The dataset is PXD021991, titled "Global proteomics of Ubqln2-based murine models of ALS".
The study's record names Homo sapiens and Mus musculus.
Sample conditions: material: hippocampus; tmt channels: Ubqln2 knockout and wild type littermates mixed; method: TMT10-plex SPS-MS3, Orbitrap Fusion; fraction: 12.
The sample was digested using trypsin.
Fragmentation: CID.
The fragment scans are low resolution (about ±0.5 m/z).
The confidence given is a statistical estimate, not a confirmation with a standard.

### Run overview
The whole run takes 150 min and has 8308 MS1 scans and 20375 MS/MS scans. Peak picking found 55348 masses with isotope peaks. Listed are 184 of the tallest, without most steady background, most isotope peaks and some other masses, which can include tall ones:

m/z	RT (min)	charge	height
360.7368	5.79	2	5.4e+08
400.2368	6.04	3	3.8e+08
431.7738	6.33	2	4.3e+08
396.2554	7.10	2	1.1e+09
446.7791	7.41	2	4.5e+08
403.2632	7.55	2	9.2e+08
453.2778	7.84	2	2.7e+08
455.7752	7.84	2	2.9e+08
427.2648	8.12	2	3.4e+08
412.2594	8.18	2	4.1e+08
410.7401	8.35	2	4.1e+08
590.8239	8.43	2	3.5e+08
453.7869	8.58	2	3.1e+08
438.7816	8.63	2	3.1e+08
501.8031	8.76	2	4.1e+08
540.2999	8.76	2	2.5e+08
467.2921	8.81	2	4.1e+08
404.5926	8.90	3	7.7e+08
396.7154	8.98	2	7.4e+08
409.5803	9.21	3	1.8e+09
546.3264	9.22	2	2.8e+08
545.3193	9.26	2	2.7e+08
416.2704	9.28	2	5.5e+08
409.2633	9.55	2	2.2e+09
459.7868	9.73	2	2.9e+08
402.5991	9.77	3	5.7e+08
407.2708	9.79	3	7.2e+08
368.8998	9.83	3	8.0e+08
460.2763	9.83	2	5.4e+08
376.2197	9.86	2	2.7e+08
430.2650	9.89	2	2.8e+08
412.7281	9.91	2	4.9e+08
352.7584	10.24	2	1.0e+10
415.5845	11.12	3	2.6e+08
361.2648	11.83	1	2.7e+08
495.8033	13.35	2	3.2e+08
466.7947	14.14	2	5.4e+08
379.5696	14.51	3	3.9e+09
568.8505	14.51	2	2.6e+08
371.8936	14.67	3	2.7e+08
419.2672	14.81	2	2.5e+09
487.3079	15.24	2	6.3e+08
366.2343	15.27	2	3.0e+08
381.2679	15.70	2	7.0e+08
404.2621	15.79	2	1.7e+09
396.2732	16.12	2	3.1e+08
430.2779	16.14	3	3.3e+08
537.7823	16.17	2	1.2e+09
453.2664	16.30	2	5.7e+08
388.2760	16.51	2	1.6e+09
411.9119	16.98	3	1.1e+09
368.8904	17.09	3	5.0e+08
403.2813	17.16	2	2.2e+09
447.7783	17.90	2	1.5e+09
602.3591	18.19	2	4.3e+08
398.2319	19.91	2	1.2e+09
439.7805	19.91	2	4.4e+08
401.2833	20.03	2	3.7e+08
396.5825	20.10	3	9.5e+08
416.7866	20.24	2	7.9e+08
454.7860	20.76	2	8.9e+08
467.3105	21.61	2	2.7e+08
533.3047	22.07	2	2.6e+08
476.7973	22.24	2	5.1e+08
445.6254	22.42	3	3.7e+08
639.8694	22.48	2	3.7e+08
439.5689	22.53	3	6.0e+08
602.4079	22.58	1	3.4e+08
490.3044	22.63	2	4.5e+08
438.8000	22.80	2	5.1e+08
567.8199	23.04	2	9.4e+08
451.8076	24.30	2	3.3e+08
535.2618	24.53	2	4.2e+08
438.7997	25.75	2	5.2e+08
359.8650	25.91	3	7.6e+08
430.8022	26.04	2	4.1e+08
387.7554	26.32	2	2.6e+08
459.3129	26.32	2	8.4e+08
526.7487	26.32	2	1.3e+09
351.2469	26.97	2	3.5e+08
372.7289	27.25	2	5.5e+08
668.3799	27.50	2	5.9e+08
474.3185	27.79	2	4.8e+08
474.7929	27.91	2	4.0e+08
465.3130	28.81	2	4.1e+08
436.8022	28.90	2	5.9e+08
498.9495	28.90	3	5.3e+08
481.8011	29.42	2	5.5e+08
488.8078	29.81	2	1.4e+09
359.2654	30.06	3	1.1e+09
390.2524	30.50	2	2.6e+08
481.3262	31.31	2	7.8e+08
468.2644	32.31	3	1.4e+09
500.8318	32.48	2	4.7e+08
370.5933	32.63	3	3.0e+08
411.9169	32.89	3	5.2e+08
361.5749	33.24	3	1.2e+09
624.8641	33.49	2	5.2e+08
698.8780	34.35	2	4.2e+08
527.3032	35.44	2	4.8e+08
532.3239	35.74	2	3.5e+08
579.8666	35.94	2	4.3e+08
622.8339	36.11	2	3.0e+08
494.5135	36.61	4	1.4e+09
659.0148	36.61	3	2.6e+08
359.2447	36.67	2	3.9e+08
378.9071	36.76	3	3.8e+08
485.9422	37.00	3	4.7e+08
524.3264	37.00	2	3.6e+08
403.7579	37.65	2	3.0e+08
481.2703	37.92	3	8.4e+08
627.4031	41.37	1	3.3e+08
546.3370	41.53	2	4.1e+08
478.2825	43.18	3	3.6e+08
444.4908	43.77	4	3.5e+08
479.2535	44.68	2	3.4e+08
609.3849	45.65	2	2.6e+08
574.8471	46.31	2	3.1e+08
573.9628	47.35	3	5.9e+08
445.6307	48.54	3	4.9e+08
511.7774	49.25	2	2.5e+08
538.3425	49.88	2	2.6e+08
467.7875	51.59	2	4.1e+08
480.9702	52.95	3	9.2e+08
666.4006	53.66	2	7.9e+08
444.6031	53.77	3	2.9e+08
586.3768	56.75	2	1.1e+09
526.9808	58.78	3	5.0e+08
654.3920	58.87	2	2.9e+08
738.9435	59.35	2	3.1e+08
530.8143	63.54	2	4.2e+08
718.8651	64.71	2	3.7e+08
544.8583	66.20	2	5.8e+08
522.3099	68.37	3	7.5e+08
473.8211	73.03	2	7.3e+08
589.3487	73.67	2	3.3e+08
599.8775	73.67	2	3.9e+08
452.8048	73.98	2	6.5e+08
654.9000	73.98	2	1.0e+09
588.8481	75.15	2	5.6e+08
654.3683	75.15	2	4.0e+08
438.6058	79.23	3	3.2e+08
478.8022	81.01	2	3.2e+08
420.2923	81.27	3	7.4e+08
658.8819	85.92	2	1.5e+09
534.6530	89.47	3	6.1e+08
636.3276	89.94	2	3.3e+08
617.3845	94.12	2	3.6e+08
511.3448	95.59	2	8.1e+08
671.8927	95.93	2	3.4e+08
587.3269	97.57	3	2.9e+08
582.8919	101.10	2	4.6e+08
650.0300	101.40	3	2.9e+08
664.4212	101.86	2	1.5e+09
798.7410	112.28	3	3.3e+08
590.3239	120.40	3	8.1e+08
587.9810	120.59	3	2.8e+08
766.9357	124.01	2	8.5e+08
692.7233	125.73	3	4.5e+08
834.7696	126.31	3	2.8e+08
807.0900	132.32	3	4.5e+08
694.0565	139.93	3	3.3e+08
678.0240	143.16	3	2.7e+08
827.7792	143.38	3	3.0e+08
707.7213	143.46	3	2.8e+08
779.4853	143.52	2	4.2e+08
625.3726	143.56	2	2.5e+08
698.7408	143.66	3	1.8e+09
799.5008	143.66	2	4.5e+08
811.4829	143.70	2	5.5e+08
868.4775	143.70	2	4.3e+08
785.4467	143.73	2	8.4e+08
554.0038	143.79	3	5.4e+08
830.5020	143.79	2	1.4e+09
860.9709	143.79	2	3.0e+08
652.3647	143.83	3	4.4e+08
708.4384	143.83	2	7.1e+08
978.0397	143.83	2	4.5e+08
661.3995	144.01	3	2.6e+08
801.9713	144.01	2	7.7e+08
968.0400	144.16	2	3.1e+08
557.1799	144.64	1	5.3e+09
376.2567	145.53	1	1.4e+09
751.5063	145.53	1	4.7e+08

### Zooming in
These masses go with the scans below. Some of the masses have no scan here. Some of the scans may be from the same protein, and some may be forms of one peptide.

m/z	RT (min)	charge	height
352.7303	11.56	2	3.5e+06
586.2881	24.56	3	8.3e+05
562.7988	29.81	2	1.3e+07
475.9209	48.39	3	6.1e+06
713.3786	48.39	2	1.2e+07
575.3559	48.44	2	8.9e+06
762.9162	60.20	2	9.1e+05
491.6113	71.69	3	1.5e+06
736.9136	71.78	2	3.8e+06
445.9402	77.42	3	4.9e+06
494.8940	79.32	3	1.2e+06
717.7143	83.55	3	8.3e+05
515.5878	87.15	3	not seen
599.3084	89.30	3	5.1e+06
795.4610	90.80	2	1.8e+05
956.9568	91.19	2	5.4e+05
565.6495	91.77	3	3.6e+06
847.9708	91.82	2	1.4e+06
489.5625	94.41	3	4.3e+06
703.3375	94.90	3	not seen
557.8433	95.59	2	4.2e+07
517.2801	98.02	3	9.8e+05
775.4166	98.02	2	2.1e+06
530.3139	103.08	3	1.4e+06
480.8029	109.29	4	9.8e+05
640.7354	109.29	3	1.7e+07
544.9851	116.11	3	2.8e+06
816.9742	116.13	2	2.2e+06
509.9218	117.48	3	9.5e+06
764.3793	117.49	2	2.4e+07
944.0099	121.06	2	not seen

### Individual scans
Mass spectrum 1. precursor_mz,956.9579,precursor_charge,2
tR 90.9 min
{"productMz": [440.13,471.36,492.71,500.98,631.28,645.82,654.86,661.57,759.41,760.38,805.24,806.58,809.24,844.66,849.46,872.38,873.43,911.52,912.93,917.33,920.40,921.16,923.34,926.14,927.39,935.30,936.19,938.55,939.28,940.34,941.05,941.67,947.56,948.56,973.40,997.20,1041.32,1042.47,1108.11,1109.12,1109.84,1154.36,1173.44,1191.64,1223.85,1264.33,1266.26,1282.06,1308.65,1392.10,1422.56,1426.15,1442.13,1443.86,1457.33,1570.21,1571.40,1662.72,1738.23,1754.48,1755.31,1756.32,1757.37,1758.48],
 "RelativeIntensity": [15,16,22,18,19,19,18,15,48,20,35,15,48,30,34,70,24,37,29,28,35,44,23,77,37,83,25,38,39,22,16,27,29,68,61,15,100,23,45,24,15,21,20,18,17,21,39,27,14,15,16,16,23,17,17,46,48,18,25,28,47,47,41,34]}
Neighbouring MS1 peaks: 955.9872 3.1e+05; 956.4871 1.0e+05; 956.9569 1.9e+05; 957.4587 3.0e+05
Hits:
- (tmt)-LGAC(cam)QITMC(cam)GTGMQR 0.99
Fragment annotation: 1041.32 (y9), 872.38 (b6), 973.40 (b7), 759.41 (b5), 809.24 (y7), 873.43 (b6 iso1), 1042.47 (y9 iso1), 923.34 (y8-NH3), 1154.36 (y10), 760.38 (b5 iso1), 631.28 (b4), 471.36 (b3), 1422.56 (b11)

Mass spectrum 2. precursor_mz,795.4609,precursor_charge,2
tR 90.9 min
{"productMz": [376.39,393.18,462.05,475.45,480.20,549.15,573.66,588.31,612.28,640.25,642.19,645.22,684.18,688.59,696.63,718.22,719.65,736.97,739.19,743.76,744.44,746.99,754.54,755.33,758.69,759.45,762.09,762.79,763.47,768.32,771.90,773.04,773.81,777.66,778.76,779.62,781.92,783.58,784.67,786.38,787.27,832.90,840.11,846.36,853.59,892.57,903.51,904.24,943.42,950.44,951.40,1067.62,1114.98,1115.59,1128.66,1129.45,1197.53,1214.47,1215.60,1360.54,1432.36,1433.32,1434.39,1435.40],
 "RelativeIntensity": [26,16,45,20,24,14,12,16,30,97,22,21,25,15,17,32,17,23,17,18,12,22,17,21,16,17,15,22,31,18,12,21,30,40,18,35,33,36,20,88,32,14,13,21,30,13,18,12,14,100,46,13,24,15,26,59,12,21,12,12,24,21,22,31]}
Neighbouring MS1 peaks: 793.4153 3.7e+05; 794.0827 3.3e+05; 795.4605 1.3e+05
Hits:
- (tmt)-YSC(cam)PPPALVK(tmt) 0.99
Fragment annotation: 950.44 (y7), 640.25 (b3), 786.38 (precursor-H2O(2+)), 951.40 (y7 iso1), 853.59 (y6), 612.28 (a3), 376.39 (y1), 480.20 (b2), 1214.47 (b9), 475.45 (y2), 393.18 (b1), 588.31 (y3), 1115.59 (b8), 1215.60 (b9 iso1), 1197.53 (y9)

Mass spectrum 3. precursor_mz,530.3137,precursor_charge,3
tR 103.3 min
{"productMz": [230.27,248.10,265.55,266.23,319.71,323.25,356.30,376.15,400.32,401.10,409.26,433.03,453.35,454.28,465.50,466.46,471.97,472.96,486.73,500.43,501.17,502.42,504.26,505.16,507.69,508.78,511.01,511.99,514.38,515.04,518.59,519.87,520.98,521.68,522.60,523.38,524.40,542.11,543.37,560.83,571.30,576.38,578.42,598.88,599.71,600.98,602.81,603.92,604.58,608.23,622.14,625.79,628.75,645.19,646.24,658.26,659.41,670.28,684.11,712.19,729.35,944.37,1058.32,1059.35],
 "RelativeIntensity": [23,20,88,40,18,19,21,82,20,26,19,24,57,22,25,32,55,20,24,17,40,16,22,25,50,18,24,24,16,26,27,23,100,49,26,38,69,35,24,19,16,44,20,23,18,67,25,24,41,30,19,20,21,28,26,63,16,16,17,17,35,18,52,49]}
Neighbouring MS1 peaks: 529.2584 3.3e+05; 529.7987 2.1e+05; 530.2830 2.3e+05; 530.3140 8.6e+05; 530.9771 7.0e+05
Hits: no confident match

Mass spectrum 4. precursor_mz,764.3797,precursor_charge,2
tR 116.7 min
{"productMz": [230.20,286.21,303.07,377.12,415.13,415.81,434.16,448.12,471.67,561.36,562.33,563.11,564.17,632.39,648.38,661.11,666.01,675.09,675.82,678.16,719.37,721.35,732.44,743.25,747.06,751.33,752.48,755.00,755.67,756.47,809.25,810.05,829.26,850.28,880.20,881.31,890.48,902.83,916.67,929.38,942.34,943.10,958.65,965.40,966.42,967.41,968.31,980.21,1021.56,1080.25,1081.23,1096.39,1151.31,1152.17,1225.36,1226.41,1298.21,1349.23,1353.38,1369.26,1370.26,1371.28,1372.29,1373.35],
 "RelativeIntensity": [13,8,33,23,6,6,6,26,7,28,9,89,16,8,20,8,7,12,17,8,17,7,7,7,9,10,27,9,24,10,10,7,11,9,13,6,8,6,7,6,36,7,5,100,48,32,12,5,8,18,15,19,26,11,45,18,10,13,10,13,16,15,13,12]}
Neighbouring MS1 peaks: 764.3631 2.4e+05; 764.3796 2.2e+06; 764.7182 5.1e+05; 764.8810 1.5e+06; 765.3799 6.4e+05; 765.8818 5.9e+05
Hits:
- (tmt)-FALSAMDMEQR 0.99
Fragment annotation: 965.40 (b7), 563.11 (y4), 966.42 (b7 iso1), 1225.36 (b9), 303.07 (y2), 561.36 (b3), 448.12 (b2), 1151.31 (y10), 377.12 (b1), 648.38 (b4), 1096.39 (b8), 1226.41 (b9 iso1), 1080.25 (y9), 719.37 (b5), 564.17 (y4 iso1), 1081.23 (y9 iso1), 880.20 (y7), 1152.17 (y10 iso1), 1353.38 (b10), 809.25 (y6), 562.33 (b3 iso1), 850.28 (b6), 661.11 (y5-NH3), 678.16 (y5), 415.13 (y3-NH3), 881.31 (y7 iso1)

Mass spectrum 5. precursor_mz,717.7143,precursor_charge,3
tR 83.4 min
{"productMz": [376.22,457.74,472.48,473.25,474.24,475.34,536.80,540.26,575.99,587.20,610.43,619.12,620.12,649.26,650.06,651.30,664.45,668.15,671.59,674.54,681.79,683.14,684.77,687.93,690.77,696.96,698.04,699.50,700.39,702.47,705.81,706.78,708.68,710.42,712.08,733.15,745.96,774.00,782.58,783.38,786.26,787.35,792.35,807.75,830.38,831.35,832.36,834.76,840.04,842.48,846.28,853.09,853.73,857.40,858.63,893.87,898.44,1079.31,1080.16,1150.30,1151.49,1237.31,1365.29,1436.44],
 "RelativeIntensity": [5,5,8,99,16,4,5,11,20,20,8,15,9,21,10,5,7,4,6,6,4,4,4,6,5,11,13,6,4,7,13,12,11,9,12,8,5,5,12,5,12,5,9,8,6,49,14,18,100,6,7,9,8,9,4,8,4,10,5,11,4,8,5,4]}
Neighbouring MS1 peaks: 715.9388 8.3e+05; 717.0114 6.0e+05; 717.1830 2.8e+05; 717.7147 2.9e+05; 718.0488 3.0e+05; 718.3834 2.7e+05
Hits:
- (tmt)-LYLNC(cam)GEASQAQNPK(tmt) 0.99
Fragment annotation: 840.04 (b13(2+)), 473.25 (y2), 831.35 (b13-H2O(2+) or b13-NH3(2+)), 587.20 (y3), 575.99 (b8(2+)), 474.24 (y2 iso1), 619.12 (b3 or b9(2+)), 782.58 (b12(2+)), 786.26 (y5), 540.26 (b7(2+)), 1150.30 (b8), 1079.31 (b7), 733.15 (b4), 1237.31 (b9), 787.35 (y5 iso1), 1365.29 (b10), 1080.16 (b7 iso1), 376.22 (y1), 457.74 (y6(2+)), 536.80 (y8(2+)), 1151.49 (b8 iso1), 1436.44 (b11), 683.14 (b10(2+))

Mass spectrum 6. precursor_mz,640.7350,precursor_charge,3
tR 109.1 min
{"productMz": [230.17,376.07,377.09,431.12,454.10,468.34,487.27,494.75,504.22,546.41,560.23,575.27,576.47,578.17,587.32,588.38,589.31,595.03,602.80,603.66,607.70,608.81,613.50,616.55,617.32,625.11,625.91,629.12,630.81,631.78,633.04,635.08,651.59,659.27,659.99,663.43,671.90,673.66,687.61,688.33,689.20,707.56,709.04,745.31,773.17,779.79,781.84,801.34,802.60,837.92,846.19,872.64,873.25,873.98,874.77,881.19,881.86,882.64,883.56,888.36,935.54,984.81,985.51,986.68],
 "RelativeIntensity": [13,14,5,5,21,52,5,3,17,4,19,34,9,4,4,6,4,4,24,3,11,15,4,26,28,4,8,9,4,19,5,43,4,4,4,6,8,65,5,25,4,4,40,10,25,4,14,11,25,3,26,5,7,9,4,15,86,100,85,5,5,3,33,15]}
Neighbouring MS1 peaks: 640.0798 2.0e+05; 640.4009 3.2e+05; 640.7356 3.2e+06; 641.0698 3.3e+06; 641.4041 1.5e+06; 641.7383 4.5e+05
Hits:
- (tmt)-SNFK(tmt)PSLLAQK(tmt) 0.99
Fragment annotation: 673.66 (b8(2+)), 468.34 (b4(2+)), 709.04 (b9(2+)), 575.27 (y3), 985.51 (y7), 617.32 (b7(2+)), 688.33 (y4), 773.17 (b10(2+)), 802.60 (y10(2+)), 560.23 (b3-H2O or b6(2+)), 504.22 (y2), 986.68 (y7 iso1), 376.07 (y1), 801.34 (y5), 745.31 (y9(2+)), 576.47 (y3 iso1), 671.90 (y8(2+)), 487.27 (y2-NH3), 431.12 (b2), 935.54 (b4), 377.09 (y1 iso1), 578.17 (b3), 689.20 (y4 iso1)

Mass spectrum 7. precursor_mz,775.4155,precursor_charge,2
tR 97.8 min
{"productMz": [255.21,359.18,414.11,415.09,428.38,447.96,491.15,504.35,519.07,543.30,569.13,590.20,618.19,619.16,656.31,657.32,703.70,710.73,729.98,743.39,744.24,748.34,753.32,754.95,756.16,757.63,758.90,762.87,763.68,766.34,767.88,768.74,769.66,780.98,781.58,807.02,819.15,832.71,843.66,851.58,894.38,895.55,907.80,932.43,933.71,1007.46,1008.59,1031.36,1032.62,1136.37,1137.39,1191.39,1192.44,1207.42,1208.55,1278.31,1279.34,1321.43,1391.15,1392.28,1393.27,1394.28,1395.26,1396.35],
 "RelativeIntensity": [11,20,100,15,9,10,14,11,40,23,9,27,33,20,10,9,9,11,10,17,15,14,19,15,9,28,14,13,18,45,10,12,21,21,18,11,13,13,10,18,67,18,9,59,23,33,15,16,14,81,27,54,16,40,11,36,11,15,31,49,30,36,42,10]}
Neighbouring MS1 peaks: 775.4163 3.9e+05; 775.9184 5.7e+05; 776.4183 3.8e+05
Hits:
- (tmt)-EC(cam)VYIIEAAPR 0.99
Fragment annotation: 414.11 (y4), 1136.37 (b7), 894.38 (b5), 932.43 (y8), 1191.39 (y10), 766.34 (precursor-H2O(2+)), 519.07 (b2), 1207.42 (b8), 1278.31 (b9), 618.19 (b3), 1007.46 (b6), 590.20 (a3), 1137.39 (b7 iso1), 543.30 (y5), 359.18 (b1), 753.32 (a4), 895.55 (b5 iso1), 1192.44 (y10 iso1), 1031.36 (y9), 1008.59 (b6 iso1), 415.09 (y4 iso1), 491.15 (a2), 1208.55 (b8 iso1), 1279.34 (b9 iso1), 656.31 (y6)

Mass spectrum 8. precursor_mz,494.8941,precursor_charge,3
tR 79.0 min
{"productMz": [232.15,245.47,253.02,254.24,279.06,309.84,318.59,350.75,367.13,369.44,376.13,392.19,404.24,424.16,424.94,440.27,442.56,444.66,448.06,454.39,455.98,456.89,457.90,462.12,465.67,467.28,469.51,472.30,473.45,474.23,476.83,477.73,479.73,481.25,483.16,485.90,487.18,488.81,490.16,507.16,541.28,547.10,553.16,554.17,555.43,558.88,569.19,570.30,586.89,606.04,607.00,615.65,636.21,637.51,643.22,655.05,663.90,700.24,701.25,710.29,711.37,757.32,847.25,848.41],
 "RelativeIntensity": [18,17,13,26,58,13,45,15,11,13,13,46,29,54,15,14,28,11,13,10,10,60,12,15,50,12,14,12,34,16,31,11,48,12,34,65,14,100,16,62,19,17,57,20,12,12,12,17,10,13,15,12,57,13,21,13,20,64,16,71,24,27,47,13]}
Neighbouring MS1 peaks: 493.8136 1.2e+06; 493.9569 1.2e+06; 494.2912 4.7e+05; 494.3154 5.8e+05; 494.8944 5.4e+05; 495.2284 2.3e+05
Hits:
- (tmt)-NYEFM(ox)WNPH 0.99
Fragment annotation: 700.24 (y5), 507.16 (b2), 636.21 (b3), 553.16 (y4), 424.16 (y6(2+)), 465.67 (b5(2+)), 847.25 (y6), 392.19 (b4(2+)), 554.17 (y4 iso1), 570.30 (y8(2+)), 701.25 (y5 iso1), 490.16 (b2-NH3), 350.75 (y5(2+)), 253.02 (y2), 848.41 (y6 iso1), 558.88 (b6(2+)), 615.65 (b7(2+)), 367.13 (y3)

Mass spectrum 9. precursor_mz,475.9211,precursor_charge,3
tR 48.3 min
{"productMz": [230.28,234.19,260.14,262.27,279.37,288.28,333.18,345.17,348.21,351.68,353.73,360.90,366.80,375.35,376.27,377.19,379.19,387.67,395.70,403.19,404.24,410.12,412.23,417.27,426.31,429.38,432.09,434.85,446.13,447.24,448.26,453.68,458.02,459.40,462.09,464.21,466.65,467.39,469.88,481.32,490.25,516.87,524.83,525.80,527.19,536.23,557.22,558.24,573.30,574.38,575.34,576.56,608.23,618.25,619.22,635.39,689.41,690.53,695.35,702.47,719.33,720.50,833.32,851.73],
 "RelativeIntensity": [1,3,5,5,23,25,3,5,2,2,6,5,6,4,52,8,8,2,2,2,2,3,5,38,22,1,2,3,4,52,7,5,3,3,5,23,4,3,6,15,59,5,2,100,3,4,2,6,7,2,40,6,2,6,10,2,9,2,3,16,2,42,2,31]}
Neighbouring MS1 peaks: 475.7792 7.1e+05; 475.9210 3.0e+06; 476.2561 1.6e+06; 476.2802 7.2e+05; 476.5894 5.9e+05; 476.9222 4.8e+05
Hits:
- (tmt)-EMETMQAK(tmt) 0.99
Fragment annotation: 525.80 (b7(2+)), 490.25 (b2 or b6(2+)), 376.27 (y1), 447.24 (y2), 720.50 (b4), 575.34 (y3), 417.27 (b5-H2O(2+)), 288.28 (y3(2+)), 426.31 (b5(2+)), 702.47 (b4-H2O), 481.32 (b6-H2O(2+)), 619.22 (b3), 689.41 (y4-NH3), 377.19 (y1 iso1), 448.26 (y2 iso1), 353.73 (y4(2+)), 690.53 (y4-NH3 iso1)

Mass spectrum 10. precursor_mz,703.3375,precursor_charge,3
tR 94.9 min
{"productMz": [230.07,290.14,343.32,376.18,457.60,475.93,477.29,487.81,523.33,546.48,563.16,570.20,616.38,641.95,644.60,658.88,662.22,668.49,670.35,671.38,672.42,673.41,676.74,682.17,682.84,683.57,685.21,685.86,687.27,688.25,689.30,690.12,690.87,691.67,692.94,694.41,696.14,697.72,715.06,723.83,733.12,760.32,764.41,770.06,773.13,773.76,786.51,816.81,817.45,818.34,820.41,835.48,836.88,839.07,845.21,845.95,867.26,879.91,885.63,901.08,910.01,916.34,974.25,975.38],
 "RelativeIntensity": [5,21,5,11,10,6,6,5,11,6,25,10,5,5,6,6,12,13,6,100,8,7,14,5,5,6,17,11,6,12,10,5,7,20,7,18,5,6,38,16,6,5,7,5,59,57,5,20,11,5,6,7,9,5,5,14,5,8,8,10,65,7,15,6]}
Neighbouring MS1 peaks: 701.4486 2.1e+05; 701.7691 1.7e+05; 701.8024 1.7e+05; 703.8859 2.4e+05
Hits:
- (tmt)-IAAMASAEAQDSAVSGEPSS 0.99
Fragment annotation: 910.01 (b17(2+)), 773.13 (b14(2+)), 715.06 (b13-H2O(2+)), 563.16 (y6), 290.14 (y3), 816.81 (b15(2+)), 723.83 (b13(2+)), 688.25 (b12(2+)), 662.22 (y7), 523.33 (b9(2+) or y11-H2O(2+)), 901.08 (b17-H2O(2+)), 820.41 (y9), 687.27 (b5), 616.38 (b4), 343.32 (b1)

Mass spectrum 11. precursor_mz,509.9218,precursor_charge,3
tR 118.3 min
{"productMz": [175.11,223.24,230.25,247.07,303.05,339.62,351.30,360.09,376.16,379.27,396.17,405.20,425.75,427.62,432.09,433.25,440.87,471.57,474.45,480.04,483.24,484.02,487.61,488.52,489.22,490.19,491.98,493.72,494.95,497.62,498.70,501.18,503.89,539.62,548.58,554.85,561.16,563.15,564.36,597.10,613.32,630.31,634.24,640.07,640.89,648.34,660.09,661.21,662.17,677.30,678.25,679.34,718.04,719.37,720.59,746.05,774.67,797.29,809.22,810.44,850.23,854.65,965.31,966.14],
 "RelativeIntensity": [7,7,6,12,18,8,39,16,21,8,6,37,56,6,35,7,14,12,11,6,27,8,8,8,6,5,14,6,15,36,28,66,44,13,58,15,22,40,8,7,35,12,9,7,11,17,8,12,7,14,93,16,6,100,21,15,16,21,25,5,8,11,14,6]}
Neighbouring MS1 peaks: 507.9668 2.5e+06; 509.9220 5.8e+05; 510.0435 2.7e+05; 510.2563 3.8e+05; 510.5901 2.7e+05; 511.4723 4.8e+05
The same neutral mass as scan 4, in a different charge state, but 2 min later. Recurring here: that scan's b4, b5, b6, b7, y2, y4, y5 and y6.
Hits:
- (tmt)-FALSAMDMEQR 0.99
Fragment annotation: 719.37 (b5), 678.25 (y5), 548.58 (b8(2+)), 425.75 (b6(2+)), 503.89 (precursor-H2O(3+)), 563.15 (y4), 351.30 (b5-H2O(2+)), 405.20 (y6(2+)), 613.32 (b9(2+)), 432.09 (y3), 483.24 (b7(2+)), 809.22 (y6), 561.16 (b3), 303.05 (y2), 648.34 (b4), 679.34 (y5 iso1), 360.09 (b5(2+)), 440.87 (y7(2+)), 965.31 (b7), 677.30 (b10(2+)), 539.62 (b8-H2O(2+)), 630.31 (b4-H2O), 850.23 (b6), 339.62 (y5(2+)), 175.11 (y1), 433.25 (y3 iso1), 966.14 (b7 iso1), 396.17 (y6-H2O(2+))

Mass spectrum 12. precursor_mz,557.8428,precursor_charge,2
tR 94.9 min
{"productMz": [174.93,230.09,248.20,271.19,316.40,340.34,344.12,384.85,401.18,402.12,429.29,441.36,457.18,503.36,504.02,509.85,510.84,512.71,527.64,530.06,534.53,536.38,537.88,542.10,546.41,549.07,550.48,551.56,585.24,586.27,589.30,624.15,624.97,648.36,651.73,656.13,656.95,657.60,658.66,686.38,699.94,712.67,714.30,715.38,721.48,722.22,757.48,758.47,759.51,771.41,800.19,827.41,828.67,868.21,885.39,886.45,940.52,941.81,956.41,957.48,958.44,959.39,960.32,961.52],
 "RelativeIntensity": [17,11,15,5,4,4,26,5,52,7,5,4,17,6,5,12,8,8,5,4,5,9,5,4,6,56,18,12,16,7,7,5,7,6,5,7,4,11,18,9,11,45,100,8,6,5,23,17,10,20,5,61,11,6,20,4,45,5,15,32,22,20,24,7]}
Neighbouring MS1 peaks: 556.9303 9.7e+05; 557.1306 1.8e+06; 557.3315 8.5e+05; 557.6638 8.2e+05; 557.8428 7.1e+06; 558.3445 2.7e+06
Hits:
- (tmt)-NIQELLR 0.45
- (tmt)-NIQELIR 0.45
The I/L forms fit the peaks equally well.
Fragment annotation for the first candidate: 714.30 (b4), 827.41 (b5), 549.07 (precursor-H2O(2+)), 401.18 (y3), 940.52 (b6), 344.12 (b1), 771.41 (y6), 457.18 (b2), 174.93 (y1), 585.24 (b3), 715.38 (b4 iso1), 402.12 (y3 iso1), 586.27 (b3 iso1), 429.29 (a2)

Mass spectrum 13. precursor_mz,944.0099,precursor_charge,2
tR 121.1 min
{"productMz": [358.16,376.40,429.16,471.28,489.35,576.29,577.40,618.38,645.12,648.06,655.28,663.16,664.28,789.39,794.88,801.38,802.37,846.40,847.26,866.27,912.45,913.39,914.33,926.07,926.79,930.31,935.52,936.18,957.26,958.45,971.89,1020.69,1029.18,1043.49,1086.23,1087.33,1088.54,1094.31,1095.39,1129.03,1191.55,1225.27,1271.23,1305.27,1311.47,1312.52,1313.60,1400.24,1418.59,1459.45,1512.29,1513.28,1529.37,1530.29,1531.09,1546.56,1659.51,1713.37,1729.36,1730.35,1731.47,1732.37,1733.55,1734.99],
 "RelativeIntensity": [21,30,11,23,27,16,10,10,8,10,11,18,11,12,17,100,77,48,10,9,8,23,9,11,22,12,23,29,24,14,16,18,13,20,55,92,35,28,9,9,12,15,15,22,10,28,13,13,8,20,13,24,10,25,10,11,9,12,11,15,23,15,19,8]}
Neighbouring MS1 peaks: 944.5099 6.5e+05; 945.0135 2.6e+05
Hits:
- (tmt)-QAFSMYEPGSALK(tmt) 0.99
Fragment annotation: 801.38 (y6), 1086.23 (b7), 376.40 (y1), 489.35 (y2), 957.26 (b6), 471.28 (y2-H2O), 913.39 (y7-NH3), 358.16 (b1), 663.16 (b4), 576.29 (b3), 958.45 (b6 iso1), 930.31 (y7), 429.16 (b2), 1311.47 (y10), 914.33 (y7-NH3 iso1), 645.12 (b4-H2O), 912.45 (y7-H2O)

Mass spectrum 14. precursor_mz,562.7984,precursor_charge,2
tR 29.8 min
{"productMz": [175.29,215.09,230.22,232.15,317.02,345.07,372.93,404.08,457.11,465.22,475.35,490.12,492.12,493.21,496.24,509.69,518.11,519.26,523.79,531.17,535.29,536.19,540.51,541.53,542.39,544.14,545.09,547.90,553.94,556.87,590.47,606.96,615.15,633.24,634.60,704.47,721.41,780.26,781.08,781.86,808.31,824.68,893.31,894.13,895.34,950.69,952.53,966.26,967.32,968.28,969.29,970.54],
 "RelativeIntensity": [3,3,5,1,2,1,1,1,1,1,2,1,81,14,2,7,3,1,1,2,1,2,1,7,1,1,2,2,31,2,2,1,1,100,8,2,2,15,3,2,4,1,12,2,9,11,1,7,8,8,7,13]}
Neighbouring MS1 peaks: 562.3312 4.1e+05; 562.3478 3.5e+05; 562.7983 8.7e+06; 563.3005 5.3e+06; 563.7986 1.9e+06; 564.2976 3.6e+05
Hits:
- (tmt)-SSNDFIGR 0.99
Fragment annotation: 633.24 (b4), 492.12 (y4), 553.94 (precursor-H2O(2+)), 780.26 (b5), 493.21 (y4 iso1), 893.31 (b6), 808.31 (y7), 215.09 (y2-NH3), 518.11 (b3), 781.08 (b5 iso1), 317.02 (b1), 475.35 (y4-NH3), 894.13 (b6 iso1), 519.26 (b3 iso1)

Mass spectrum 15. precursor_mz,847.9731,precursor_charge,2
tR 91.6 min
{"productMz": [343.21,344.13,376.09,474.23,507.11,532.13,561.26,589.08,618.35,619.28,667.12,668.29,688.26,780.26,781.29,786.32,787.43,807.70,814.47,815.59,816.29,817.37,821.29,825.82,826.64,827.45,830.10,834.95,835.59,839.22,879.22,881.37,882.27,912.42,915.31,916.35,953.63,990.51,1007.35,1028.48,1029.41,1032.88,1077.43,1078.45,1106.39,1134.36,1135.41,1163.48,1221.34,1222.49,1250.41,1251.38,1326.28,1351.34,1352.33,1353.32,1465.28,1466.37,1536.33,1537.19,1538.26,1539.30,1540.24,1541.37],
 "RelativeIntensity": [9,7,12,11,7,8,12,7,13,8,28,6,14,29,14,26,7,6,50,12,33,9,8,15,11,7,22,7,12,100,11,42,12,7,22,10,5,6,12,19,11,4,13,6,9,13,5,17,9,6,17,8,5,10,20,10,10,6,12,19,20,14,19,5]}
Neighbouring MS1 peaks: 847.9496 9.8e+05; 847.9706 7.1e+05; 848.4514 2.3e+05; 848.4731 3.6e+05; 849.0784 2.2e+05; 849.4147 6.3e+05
Hits:
- (tmt)-NTSGVQVIC(cam)MK(tmt) 0.99
Fragment annotation: 839.22 (precursor-H2O(2+)), 816.29 (b6), 780.26 (y4), 667.12 (y3), 915.31 (b7), 1028.48 (b8), 1163.48 (y8), 1250.41 (y9), 688.26 (b5), 781.29 (y4 iso1), 376.09 (y1), 1007.35 (y6), 561.26 (a4), 1029.41 (b8 iso1), 879.22 (y5), 916.35 (b7 iso1), 1106.39 (y7), 817.37 (b6 iso1), 1251.38 (y9 iso1), 532.13 (b3), 507.11 (y2), 589.08 (b4), 668.29 (y3 iso1), 990.51 (y6-NH3)

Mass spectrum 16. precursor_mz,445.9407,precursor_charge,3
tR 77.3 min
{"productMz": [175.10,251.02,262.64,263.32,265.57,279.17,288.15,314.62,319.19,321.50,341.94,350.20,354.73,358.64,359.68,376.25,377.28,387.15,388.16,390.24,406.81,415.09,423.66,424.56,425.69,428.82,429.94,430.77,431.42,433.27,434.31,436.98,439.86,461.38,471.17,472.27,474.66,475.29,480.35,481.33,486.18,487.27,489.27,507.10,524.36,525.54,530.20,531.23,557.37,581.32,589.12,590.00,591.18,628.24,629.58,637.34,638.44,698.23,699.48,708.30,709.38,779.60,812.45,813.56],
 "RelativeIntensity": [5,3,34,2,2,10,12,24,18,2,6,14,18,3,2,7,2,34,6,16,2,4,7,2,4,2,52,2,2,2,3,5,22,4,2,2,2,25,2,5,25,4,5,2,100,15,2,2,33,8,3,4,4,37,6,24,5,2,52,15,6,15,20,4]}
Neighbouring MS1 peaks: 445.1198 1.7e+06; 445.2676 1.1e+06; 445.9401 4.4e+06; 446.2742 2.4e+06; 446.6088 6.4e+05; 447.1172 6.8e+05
Hits:
- (tmt)-ANAAAALHVLR 0.99
Fragment annotation: 524.36 (y4), 699.48 (b6), 628.24 (b5), 387.15 (y3), 262.64 (y4(2+)), 557.37 (b4), 486.18 (b3), 475.29 (b8(2+)), 637.34 (y5), 314.62 (b5(2+)), 439.86 (precursor-H2O(3+)), 812.45 (b7), 354.73 (y6(2+)), 319.19 (y5(2+)), 390.24 (y7(2+)), 779.60 (y7), 708.30 (y6), 525.54 (y4 iso1), 350.20 (b6(2+)), 288.15 (y2), 279.17 (b4(2+)), 581.32 (b10(2+)), 709.38 (y6 iso1), 388.16 (y3 iso1), 638.44 (y5 iso1), 175.10 (y1), 461.38 (y9(2+)), 813.56 (b7 iso1), 415.09 (b2), 425.69 (y8(2+)), 487.27 (b3 iso1)

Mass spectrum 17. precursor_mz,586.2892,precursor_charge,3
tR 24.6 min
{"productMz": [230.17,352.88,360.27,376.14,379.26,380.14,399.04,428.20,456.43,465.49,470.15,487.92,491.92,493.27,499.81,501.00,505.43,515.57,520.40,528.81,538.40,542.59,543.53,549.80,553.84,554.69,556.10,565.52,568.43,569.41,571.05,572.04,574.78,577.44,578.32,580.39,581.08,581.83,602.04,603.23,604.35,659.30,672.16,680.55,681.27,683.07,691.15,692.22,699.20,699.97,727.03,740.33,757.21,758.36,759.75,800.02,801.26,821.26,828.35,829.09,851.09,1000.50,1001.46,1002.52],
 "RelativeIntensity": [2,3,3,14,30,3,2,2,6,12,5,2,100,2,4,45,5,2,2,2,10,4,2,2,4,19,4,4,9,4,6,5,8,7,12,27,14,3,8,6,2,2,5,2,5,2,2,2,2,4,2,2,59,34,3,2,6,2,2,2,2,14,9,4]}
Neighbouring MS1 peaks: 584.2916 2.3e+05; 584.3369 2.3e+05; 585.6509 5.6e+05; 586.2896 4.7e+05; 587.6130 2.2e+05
Hits:
- (tmt)-M(ox)PGAPETAPGDGAGAGR 0.98
Fragment annotation: 491.92 (b8-H2O(2+)), 757.21 (y9), 501.00 (b8(2+)), 758.36 (y9 iso1), 379.26 (y9(2+)), 580.39 (precursor-H2O(3+)), 1000.50 (b8), 465.49 (y11(2+)), 578.32 (y13(2+)), 1001.46 (b8 iso1), 470.15 (y6-H2O), 681.27 (b5-H2O), 360.27 (y4)

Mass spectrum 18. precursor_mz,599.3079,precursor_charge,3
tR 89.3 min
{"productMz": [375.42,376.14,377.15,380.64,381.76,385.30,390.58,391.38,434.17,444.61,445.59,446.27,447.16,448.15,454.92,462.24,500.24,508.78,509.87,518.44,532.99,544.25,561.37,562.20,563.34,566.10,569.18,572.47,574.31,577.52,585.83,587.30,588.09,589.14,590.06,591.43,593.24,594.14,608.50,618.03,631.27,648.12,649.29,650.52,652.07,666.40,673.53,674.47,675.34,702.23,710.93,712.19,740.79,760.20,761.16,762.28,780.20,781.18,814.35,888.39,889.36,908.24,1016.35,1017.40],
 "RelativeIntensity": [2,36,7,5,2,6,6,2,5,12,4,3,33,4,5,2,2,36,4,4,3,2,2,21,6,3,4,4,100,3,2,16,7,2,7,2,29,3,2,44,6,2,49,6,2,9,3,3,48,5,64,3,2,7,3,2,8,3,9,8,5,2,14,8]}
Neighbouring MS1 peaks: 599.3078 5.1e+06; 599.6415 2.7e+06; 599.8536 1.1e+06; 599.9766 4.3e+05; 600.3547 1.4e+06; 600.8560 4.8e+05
Hits:
- (tmt)-GFYYQQMSDAK(tmt) 0.99
Fragment annotation: 574.31 (b7(2+)), 710.93 (b10(2+)), 649.29 (y4), 675.34 (b9(2+)), 618.03 (b8(2+)), 376.14 (y1), 508.78 (b6(2+)), 447.16 (y2), 593.24 (precursor-H2O(3+)), 562.20 (y3), 1016.35 (b6), 444.61 (b5(2+)), 666.40 (b9-H2O(2+)), 1017.40 (b6 iso1), 888.39 (b5), 780.20 (y5), 377.15 (y1 iso1), 760.20 (b4), 631.27 (y4-H2O), 390.58 (y5(2+)), 563.34 (y3 iso1), 889.36 (b5 iso1), 434.17 (b2), 448.15 (y2 iso1), 569.18 (a3), 781.18 (y5 iso1), 761.16 (b4 iso1), 544.25 (y3-H2O), 908.24 (y6)

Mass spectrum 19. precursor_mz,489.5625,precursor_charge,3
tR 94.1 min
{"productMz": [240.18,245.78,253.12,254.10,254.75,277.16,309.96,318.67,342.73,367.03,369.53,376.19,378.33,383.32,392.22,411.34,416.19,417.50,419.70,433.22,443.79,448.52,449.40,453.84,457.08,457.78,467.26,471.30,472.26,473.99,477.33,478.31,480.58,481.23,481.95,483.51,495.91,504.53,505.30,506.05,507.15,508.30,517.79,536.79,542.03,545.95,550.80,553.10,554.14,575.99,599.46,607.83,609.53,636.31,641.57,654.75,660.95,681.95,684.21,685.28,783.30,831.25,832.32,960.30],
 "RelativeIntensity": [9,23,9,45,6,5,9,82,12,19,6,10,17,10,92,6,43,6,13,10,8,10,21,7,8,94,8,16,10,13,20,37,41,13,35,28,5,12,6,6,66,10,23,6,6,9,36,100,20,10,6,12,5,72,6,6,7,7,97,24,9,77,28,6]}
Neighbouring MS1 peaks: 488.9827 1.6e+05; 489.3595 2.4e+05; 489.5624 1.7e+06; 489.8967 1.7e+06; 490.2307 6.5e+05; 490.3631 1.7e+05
Compared with scan 8, the neutral mass is about 15.99 Da lighter. The peaks in common include scan 8's b2, b3, b4(2+), y2, y3 and y4. Moved by the same mass, divided by the ion's charge: that scan's b5(2+) to 457.78, b6(2+) to 550.80, b7(2+) to 607.83, y5 to 684.21, y5(2+) to 342.73.
Hits:
- (tmt)-NYEFMWNPH 0.99
Fragment annotation: 553.10 (y4), 684.21 (y5), 457.78 (b5(2+)), 392.22 (b4(2+)), 831.25 (y6), 636.31 (b3), 507.15 (b2), 416.19 (y6(2+)), 480.58 (y7(2+)), 550.80 (b6(2+)), 483.51 (precursor-H2O(3+)), 832.32 (y6 iso1), 685.28 (y5 iso1), 554.14 (y4 iso1), 367.03 (y3), 607.83 (b7(2+)), 342.73 (y5(2+)), 508.30 (b2 iso1), 383.32 (b4-H2O(2+)), 783.30 (b4), 253.12 (y2), 960.30 (y7), 277.16 (y4(2+))

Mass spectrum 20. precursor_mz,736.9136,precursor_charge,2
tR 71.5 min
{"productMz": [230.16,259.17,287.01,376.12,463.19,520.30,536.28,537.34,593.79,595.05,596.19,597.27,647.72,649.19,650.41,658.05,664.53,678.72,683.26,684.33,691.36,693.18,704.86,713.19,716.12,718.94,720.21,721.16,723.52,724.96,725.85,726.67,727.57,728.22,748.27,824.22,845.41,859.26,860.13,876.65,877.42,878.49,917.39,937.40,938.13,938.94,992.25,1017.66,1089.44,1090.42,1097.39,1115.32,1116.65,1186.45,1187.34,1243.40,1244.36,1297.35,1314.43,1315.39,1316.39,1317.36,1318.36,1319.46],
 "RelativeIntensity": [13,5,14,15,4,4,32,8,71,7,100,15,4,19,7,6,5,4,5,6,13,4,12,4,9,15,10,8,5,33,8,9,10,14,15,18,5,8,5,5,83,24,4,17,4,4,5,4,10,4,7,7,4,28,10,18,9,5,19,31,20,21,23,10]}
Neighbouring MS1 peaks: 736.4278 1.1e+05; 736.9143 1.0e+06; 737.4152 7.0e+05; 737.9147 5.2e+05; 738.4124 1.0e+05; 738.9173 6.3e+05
Hits:
- (tmt)-GPPDEVIC(cam)K(tmt) 0.99
Fragment annotation: 596.19 (b4), 877.42 (y5), 593.79 (y8(2+)), 536.28 (y2), 1186.45 (y8), 878.49 (y5 iso1), 649.19 (y3), 824.22 (b6), 937.40 (b7), 597.27 (b4 iso1), 748.27 (y4), 376.12 (y1), 287.01 (b1), 727.57 (precursor-H2O(2+)), 1089.44 (y7), 1187.34 (y8 iso1), 859.26 (y5-H2O), 537.34 (y2 iso1), 1097.39 (b8), 860.13 (y5-H2O iso1), 259.17 (a1), 992.25 (y6), 1090.42 (y7 iso1), 463.19 (b3-H2O)

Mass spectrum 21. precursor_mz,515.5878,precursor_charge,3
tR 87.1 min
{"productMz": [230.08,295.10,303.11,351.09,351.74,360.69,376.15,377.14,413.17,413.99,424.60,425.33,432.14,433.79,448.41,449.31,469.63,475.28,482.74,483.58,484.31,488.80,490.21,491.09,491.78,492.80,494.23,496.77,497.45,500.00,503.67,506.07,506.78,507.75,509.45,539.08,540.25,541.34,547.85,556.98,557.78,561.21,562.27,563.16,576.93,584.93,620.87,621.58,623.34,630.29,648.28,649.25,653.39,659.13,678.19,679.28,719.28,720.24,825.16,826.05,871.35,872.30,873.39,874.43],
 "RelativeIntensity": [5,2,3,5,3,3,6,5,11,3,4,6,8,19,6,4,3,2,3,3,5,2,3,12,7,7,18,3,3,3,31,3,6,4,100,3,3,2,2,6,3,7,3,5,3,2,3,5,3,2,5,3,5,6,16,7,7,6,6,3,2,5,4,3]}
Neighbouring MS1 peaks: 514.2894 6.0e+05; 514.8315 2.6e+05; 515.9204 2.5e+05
Hits:
- (tmt)-FALSAM(ox)DMEQR at M+1 0.99
Fragment annotation: 509.45 (precursor-H2O(3+)), 433.79 (b6(2+)), 678.19 (y5), 491.09 (b7(2+)), 413.17 (y6(2+)), 432.14 (y3), 561.21 (b3), 719.28 (b5), 679.28 (y5 iso1), 825.16 (y6), 563.16 (y4), 648.28 (b4), 303.11 (y2), 562.27 (b3 iso1), 826.05 (y6 iso1), 649.25 (b4 iso1), 630.29 (b4-H2O)

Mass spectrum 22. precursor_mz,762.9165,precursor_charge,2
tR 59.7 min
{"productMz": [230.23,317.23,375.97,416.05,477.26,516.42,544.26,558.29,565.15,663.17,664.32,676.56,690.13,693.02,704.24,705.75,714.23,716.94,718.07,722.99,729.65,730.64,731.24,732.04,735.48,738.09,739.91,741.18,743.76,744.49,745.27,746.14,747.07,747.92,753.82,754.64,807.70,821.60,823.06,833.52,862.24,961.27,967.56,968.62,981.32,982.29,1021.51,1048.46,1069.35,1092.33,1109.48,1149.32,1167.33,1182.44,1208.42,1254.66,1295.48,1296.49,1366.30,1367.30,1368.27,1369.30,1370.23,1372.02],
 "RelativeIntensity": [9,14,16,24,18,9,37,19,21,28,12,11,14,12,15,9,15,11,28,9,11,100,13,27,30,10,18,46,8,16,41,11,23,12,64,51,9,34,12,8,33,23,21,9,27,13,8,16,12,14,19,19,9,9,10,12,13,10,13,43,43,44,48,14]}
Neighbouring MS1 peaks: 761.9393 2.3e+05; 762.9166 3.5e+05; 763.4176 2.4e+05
Hits:
- (tmt)-SVQC(cam)GTWTK(tmt) 0.99
Fragment annotation: 753.82 (precursor-H2O(2+)), 544.26 (b3), 821.60 (y5), 862.24 (b6), 663.17 (y3), 981.32 (y6), 416.05 (b2), 1149.32 (b8), 1109.48 (y7), 477.26 (y2), 1048.46 (b7), 375.97 (y1), 704.24 (b4), 1092.33 (y7-NH3), 317.23 (b1), 982.29 (y6 iso1), 664.32 (y3 iso1), 1208.42 (y8)

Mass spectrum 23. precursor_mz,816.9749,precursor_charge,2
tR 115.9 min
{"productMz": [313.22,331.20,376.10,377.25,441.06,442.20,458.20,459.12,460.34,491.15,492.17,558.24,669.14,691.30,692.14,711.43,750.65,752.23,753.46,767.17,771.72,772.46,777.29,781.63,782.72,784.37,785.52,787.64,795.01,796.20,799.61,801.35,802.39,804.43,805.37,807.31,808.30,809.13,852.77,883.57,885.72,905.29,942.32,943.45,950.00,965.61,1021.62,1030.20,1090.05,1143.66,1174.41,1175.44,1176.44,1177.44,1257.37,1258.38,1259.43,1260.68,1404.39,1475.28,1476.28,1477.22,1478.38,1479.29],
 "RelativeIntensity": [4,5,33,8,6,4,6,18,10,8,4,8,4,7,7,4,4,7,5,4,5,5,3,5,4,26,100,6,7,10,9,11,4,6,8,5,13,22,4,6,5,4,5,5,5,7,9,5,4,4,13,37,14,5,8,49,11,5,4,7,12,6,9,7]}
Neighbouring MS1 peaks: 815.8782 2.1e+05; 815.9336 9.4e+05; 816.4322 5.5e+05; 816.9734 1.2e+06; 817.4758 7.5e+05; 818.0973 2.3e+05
Hits:
- (tmt)-TQPIC(cam)LSLDK(tmt) 0.99
Fragment annotation: 376.10 (y1), 459.12 (b2), 1174.41 (y8), 801.35 (a5), 377.25 (y1 iso1), 491.15 (y2), 691.30 (y4), 804.43 (y5), 441.06 (b2-H2O), 331.20 (b1), 942.32 (b6), 669.14 (b4)

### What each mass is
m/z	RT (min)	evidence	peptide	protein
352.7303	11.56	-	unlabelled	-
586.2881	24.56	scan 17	(tmt)-M(ox)PGAPETAPGDGAGAGR	Rock2
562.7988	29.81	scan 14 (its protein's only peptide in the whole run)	(tmt)-SSNDFIGR	Syt17 (rests on one peptide)
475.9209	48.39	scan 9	(tmt)-EMETMQAK(tmt)	Clip1
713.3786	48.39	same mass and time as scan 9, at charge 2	(tmt)-EMETMQAK(tmt)	Clip1
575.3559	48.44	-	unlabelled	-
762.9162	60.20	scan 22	(tmt)-SVQC(cam)GTWTK(tmt)	Neto1
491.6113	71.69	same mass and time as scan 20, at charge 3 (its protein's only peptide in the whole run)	(tmt)-GPPDEVIC(cam)K(tmt)	Tbcd (rests on one peptide)
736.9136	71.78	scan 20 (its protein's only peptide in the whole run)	(tmt)-GPPDEVIC(cam)K(tmt)	Tbcd (rests on one peptide)
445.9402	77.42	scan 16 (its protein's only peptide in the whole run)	(tmt)-ANAAAALHVLR	Rin1 (rests on one peptide)
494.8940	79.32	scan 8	(tmt)-NYEFM(ox)WNPH	Ckb
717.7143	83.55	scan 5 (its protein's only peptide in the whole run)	(tmt)-LYLNC(cam)GEASQAQNPK(tmt)	Ric1 (rests on one peptide)
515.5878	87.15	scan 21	(tmt)-FALSAM(ox)DMEQR at M+1	Gls
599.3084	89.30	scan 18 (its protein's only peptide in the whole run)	(tmt)-GFYYQQMSDAK(tmt)	Slc7a14 (rests on one peptide)
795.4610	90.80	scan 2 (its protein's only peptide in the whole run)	(tmt)-YSC(cam)PPPALVK(tmt)	Cstpp1 (rests on one peptide)
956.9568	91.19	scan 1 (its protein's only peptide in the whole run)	(tmt)-LGAC(cam)QITMC(cam)GTGMQR	Prex1 (rests on one peptide)
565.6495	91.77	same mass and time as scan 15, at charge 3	(tmt)-NTSGVQVIC(cam)MK(tmt)	Ap2m1
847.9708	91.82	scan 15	(tmt)-NTSGVQVIC(cam)MK(tmt)	Ap2m1
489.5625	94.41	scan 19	(tmt)-NYEFMWNPH	Ckb
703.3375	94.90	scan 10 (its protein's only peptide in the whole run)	(tmt)-IAAMASAEAQDSAVSGEPSS	Gadd45gip1 (rests on one peptide)
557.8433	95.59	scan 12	(tmt)-NIQELLR (I or L uncertain)	Git1 (or a close relative)
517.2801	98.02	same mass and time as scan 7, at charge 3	(tmt)-EC(cam)VYIIEAAPR	Neto1
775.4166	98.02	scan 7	(tmt)-EC(cam)VYIIEAAPR	Neto1
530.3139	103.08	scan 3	unlabelled	-
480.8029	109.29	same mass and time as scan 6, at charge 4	(tmt)-SNFK(tmt)PSLLAQK(tmt)	Ap2m1
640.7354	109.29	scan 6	(tmt)-SNFK(tmt)PSLLAQK(tmt)	Ap2m1
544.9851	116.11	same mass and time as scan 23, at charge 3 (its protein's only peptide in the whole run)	(tmt)-TQPIC(cam)LSLDK(tmt)	Bltp3b (rests on one peptide)
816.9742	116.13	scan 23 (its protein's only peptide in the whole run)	(tmt)-TQPIC(cam)LSLDK(tmt)	Bltp3b (rests on one peptide)
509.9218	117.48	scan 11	(tmt)-FALSAMDMEQR	Gls
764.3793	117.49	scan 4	(tmt)-FALSAMDMEQR	Gls
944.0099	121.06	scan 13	(tmt)-QAFSMYEPGSALK(tmt)	Git1

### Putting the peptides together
- Scans 6 and 15: 2 peptides of AP-2 complex subunit mu (Ap2m1, P84091). These scans cover residues 309-319 and 329-339 of its 435 residues.
- Scans 7 and 22: 2 peptides of Neuropilin and tolloid-like protein 1 (Neto1, Q8R4I7). These scans cover residues 38-46 and 67-77 of its 533 residues.
- Scans 12 and 13: 2 peptides of ARF GTPase-activating protein GIT1 (Git1, Q68FF6). These scans cover residues 514-526 and 664-670 of its 770 residues. 1 of the peptides could also come from a close relative.